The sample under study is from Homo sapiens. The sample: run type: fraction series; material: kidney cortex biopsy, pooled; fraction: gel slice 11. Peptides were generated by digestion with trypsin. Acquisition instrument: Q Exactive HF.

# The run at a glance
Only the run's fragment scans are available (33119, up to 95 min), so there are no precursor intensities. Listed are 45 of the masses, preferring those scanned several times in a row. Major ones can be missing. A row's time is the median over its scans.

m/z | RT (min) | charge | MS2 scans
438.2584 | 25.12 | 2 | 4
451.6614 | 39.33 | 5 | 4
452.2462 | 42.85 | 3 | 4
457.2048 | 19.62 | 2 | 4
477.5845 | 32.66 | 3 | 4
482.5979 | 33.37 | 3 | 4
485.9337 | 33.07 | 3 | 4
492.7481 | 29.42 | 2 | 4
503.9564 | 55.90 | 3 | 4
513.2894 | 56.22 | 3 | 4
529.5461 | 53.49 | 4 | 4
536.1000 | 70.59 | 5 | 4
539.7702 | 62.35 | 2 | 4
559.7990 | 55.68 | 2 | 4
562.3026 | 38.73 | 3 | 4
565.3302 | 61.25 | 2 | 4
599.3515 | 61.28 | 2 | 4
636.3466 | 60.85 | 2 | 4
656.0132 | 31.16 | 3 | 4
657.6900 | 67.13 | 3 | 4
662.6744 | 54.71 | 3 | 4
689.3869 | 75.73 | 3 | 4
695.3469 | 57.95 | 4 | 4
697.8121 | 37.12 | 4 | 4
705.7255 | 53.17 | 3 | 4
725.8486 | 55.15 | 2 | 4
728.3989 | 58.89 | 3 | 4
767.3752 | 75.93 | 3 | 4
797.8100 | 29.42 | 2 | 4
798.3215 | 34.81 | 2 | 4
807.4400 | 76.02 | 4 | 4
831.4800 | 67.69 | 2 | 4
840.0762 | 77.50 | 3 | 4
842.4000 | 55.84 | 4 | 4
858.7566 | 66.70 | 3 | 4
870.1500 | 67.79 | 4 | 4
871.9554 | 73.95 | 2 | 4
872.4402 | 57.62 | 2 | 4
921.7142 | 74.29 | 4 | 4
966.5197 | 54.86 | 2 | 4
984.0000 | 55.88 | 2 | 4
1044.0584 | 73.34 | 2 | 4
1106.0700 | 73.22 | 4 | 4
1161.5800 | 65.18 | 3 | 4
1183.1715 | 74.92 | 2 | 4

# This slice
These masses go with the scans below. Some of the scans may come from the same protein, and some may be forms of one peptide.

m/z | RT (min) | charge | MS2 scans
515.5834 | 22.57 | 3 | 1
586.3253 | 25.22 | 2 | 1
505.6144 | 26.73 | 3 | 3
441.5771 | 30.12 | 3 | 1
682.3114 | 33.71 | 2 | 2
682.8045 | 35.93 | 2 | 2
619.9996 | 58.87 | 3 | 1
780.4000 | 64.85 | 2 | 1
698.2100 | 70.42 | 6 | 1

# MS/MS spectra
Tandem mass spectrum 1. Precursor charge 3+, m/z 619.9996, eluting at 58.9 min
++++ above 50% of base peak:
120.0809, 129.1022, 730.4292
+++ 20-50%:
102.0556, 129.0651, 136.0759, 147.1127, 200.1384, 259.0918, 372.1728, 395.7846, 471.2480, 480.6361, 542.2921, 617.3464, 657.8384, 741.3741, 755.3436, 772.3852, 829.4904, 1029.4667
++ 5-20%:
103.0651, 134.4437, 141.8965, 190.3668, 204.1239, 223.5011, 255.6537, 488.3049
Peak identities: y1 = 147.11, y4 = 488.30, y5 = 617.35, y6 = 730.43, y7 = 829.49, b4 = 471.25, b5 = 542.29, b7 = 772.39, b9 = 1029.47, y1-H2O = 129.10, b7-NH3 = 755.34, b13-H2O++ = 741.37, LEE internal = 372.17, imm E = 102.06
Best hit: KDINATEEQVLEEIVK
Est. probability: 99%

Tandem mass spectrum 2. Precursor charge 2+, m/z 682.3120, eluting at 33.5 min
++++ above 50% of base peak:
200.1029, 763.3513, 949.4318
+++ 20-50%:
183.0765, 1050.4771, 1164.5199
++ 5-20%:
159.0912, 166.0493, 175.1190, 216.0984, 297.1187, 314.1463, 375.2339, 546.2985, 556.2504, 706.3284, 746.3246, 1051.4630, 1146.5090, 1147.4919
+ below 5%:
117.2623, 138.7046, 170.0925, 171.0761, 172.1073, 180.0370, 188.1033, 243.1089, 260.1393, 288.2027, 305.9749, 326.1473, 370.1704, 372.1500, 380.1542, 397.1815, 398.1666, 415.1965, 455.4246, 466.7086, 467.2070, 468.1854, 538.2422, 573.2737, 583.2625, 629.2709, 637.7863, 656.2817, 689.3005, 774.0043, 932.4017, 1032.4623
Peak identities: y1 = 175.12, y2 = 288.20, y3 = 375.23, y5 = 546.30, y6 = 706.33, y7 = 763.35, y8 = 949.43, y9 = 1050.48, y10 = 1164.52, b2 = 200.10, b3 = 314.15, b4 = 415.20, y6-NH3 = 689.30, y7-NH3 = 746.32, y8-NH3 = 932.40, y8-NH3++ = 466.71, y9-H2O = 1032.46, y10-H2O = 1146.51, y10-NH3 = 1147.49, y11-H2O++ = 637.79, b2-NH3 = 183.08, b3-NH3 = 297.12, b4-H2O = 397.18, b4-NH3 = 398.17, b5-H2O = 583.26, a2 = 172.11, NT-CO internal = 188.10, NT internal = 216.10, QN internal = 243.11, imm W = 159.09, y8-NH3++ 13C = 467.21
Best hit: AQNTWGC[Carbamidomethyl]GNSLR
Est. probability: 99%

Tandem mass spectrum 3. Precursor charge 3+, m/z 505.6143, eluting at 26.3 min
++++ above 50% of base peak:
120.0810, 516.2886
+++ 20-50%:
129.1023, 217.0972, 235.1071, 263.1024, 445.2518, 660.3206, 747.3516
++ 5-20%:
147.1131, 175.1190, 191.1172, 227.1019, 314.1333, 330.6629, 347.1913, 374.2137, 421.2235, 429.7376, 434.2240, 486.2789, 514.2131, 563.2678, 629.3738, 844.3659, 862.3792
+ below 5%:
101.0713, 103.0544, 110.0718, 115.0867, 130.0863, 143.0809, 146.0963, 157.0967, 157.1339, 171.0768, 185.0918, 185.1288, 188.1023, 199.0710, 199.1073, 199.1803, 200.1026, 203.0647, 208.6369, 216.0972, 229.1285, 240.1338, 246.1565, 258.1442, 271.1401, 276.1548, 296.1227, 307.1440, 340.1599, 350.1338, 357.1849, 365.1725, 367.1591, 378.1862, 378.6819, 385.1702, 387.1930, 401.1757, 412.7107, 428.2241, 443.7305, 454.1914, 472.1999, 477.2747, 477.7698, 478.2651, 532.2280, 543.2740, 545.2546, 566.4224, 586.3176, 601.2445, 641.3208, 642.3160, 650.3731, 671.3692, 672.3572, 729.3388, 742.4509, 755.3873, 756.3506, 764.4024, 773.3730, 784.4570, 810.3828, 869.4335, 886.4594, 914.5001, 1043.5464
Peak identities: y1 = 175.12, y2 = 246.16, y3 = 374.21, y4 = 445.25, y5 = 516.29, y6 = 629.37, y7 = 742.45, y9 = 914.50, y10 = 1043.55, y11++ = 586.32, y12++ = 650.37, b2 = 216.10, b7 = 773.37, b7++ = 387.19, b8 = 886.46, b8++ = 443.73, y2-NH3 = 229.13, y3-NH3 = 357.18, y4-NH3 = 428.22, b2-NH3 = 199.07, b6-NH3 = 641.32, b7-NH3 = 756.35, b7-H2O++ = 378.19, b7-NH3++ = 378.68, b8-NH3 = 869.43, a2 = 188.10, AAQ internal = 271.14, imm Q = 101.07
Best hit: NTKKEGDLIAAQAR
Est. probability: 99%

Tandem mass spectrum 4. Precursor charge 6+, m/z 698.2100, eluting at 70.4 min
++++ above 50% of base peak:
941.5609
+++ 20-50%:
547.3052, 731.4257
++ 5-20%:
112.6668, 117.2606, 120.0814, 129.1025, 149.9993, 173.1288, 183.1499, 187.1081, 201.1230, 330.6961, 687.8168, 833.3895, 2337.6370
Peak identities: y4 = 547.31, y5++ = 330.70, y6 = 731.43, y8 = 941.56, b2 = 201.12, a2 = 173.13
Best hit: ISAGAIEESILSHGTVADC[Carbamidomethyl]AVVGKEDPLKGHVPLALC[Carbamidomethyl]VLR at M+2
Est. probability: 60%

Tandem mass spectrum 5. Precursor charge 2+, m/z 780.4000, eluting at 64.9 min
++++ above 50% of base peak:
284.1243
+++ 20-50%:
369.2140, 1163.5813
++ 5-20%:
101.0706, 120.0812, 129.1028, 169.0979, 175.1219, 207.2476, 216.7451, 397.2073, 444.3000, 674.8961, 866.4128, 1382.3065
Peak identities: y1 = 175.12, y4 = 444.30, y10 = 1163.58, b2 = 169.10, b3 = 284.12, b4 = 397.21, a4 = 369.21, imm Q = 101.07
Best hit: APDLMQIM[Oxidation]EAVLGR
Est. probability: 85%

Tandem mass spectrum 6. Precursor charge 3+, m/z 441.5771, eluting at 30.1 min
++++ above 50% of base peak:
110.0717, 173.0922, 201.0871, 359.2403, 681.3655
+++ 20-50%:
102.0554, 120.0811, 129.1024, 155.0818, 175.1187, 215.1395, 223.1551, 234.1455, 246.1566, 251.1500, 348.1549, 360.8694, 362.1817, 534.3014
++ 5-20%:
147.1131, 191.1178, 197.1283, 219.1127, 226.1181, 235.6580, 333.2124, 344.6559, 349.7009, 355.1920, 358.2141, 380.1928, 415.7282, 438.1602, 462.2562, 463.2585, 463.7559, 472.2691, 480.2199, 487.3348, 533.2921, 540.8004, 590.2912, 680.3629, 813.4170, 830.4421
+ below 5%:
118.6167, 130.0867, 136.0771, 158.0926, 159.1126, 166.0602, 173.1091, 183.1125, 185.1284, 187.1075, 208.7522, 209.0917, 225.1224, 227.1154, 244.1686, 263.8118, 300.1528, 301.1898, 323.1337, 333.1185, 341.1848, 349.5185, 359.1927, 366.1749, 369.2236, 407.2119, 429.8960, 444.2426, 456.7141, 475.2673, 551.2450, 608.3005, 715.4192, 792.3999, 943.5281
Peak identities: y1 = 175.12, y2 = 246.16, y3 = 359.24, y4 = 487.33, y4++ = 244.17, y5++ = 301.19, y6 = 715.42, y6++ = 358.21, y7 = 830.44, y7++ = 415.73, y8 = 943.53, y8++ = 472.27, y9++ = 540.80, y9+++ = 360.87, b3 = 380.19, b5 = 608.30, y1-NH3 = 158.09, y4-NH3++ = 235.66, y6-NH3++ = 349.70, y7-NH3 = 813.42, y7-NH3++ = 407.21, y8-H2O++ = 463.26, y8-NH3++ = 463.76, b2-H2O = 225.12, b3-H2O = 362.18, b4-H2O = 475.27, b5-H2O = 590.29, a1 = 102.06, a2 = 215.14, LA internal = 185.13, LH-CO internal = 223.16, LH internal = 251.15, HLD internal = 366.17, HLDN internal = 480.22, imm H = 110.07
Best hit: ELHLDNNKLAR
Est. probability: 99%

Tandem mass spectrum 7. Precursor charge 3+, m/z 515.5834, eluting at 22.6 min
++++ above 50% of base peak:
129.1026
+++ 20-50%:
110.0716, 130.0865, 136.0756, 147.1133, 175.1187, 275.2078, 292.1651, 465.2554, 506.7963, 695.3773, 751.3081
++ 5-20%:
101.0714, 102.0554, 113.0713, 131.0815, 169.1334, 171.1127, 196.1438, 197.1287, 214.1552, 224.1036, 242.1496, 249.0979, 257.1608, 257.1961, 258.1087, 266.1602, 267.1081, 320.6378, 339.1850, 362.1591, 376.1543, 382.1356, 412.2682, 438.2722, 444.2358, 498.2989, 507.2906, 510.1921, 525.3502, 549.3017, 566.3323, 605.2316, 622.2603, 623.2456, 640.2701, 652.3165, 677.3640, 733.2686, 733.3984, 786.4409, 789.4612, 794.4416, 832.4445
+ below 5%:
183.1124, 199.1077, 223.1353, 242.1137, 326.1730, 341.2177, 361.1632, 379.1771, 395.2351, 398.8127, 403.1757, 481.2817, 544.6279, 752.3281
Peak identities: y1 = 147.11, y2 = 275.21, y3 = 438.27, y4 = 566.33, y5 = 695.38, y6 = 794.44, y10++ = 652.32, b2 = 242.11, b3 = 379.18, b5 = 623.25, b6 = 751.31, b6++ = 376.15, y1-H2O = 129.10, y1-NH3 = 130.09, y2-H2O = 257.20, y4-NH3 = 549.30, y5-H2O = 677.36, y5-H2O++ = 339.19, b2-H2O = 224.10, b3-H2O = 361.16, b5-H2O = 605.23, HED internal = 382.14, QHED internal = 510.19, imm Q = 101.07, imm E = 102.06, imm H = 110.07, imm Y = 136.08
Best hit: [Acetyl]-AQHEDQVEQYKK
Est. probability: 85%

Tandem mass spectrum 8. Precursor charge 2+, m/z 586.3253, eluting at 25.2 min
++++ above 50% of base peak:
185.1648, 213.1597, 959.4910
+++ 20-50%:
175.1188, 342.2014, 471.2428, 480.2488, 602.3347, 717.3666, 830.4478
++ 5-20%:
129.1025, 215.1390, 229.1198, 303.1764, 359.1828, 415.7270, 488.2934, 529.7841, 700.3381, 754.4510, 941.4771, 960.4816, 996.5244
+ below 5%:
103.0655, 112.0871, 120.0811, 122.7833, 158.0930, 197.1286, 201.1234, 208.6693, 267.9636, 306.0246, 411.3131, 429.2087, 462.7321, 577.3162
Peak identities: y1 = 175.12, y2 = 303.18, y4 = 488.29, y5 = 602.33, y6 = 717.37, y6++ = 359.18, y7 = 830.45, y7++ = 415.73, y8 = 959.49, y8++ = 480.25, y9++ = 529.78, b2 = 213.16, b3 = 342.20, y1-NH3 = 158.09, y6-NH3 = 700.34, y8-H2O = 941.48, y8-H2O++ = 471.24, a2 = 185.16, precursor-H2O++ = 577.32, VE-CO internal = 201.12, VE internal = 229.12, imm R-NH3 = 112.09
Best hit: LVEIDNGKQR
Est. probability: 99%

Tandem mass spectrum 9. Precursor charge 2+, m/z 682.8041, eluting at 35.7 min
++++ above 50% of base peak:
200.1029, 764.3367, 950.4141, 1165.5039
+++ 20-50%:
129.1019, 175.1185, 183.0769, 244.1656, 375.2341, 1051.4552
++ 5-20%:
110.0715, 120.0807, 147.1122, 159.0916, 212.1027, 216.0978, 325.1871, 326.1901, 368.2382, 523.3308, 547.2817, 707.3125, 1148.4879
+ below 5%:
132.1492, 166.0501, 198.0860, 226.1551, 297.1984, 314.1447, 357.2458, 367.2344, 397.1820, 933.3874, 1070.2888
Relative to scan 2, the neutral mass is about 0.98 Da heavier. The peaks in common include scan 2's b2, b3, y1 and y3. Shifted by that mass: scan 2's y5 to 547.28, y6 to 707.31, y7 to 764.34, y8 to 950.41, y9 to 1051.46.
Peak identities: y1 = 175.12, y3 = 375.23, y5 = 547.28, y6 = 707.31, y7 = 764.34, y8 = 950.41, y9 = 1051.46, y10 = 1165.50, b2 = 200.10, b3 = 314.14, y8-NH3 = 933.39, b2-NH3 = 183.08, b4-H2O = 397.18, NT-H2O internal = 198.09, NT internal = 216.10, imm W = 159.09
Best hit: AQNTWGC[Carbamidomethyl]GN[Deamidated]SLR
Est. probability: 98%

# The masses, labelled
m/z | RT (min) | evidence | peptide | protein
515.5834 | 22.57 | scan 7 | [Acetyl]-AQHEDQVEQYKK | LMNA
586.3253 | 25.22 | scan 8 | LVEIDNGKQR | LMNA
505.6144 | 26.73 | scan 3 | NTKKEGDLIAAQAR | LMNA
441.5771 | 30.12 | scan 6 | ELHLDNNKLAR | BGN
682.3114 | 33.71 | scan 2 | AQNTWGC[Carbamidomethyl]GNSLR | LMNA
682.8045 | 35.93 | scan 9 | AQNTWGC[Carbamidomethyl]GN[Deamidated]SLR | LMNA
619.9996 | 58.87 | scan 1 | KDINATEEQVLEEIVK | ACSS3
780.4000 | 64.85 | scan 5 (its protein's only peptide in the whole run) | APDLMQIM[Oxidation]EAVLGR | VILL (rests on one peptide)
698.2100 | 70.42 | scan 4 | ISAGAIEESILSHGTVADC[Carbamidomethyl]AVVGKEDPLKGHVPLALC[Carbamidomethyl]VLR at M+2 (uncertain) | ACSS3, if the peptide is right

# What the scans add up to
- Scans 2, 3, 7, 8 and 9: 4 peptides of Prelamin-A/C (LMNA, P02545). These scans cover residues 120-133, 226-235, 250-261 and 516-527 of its 664 residues.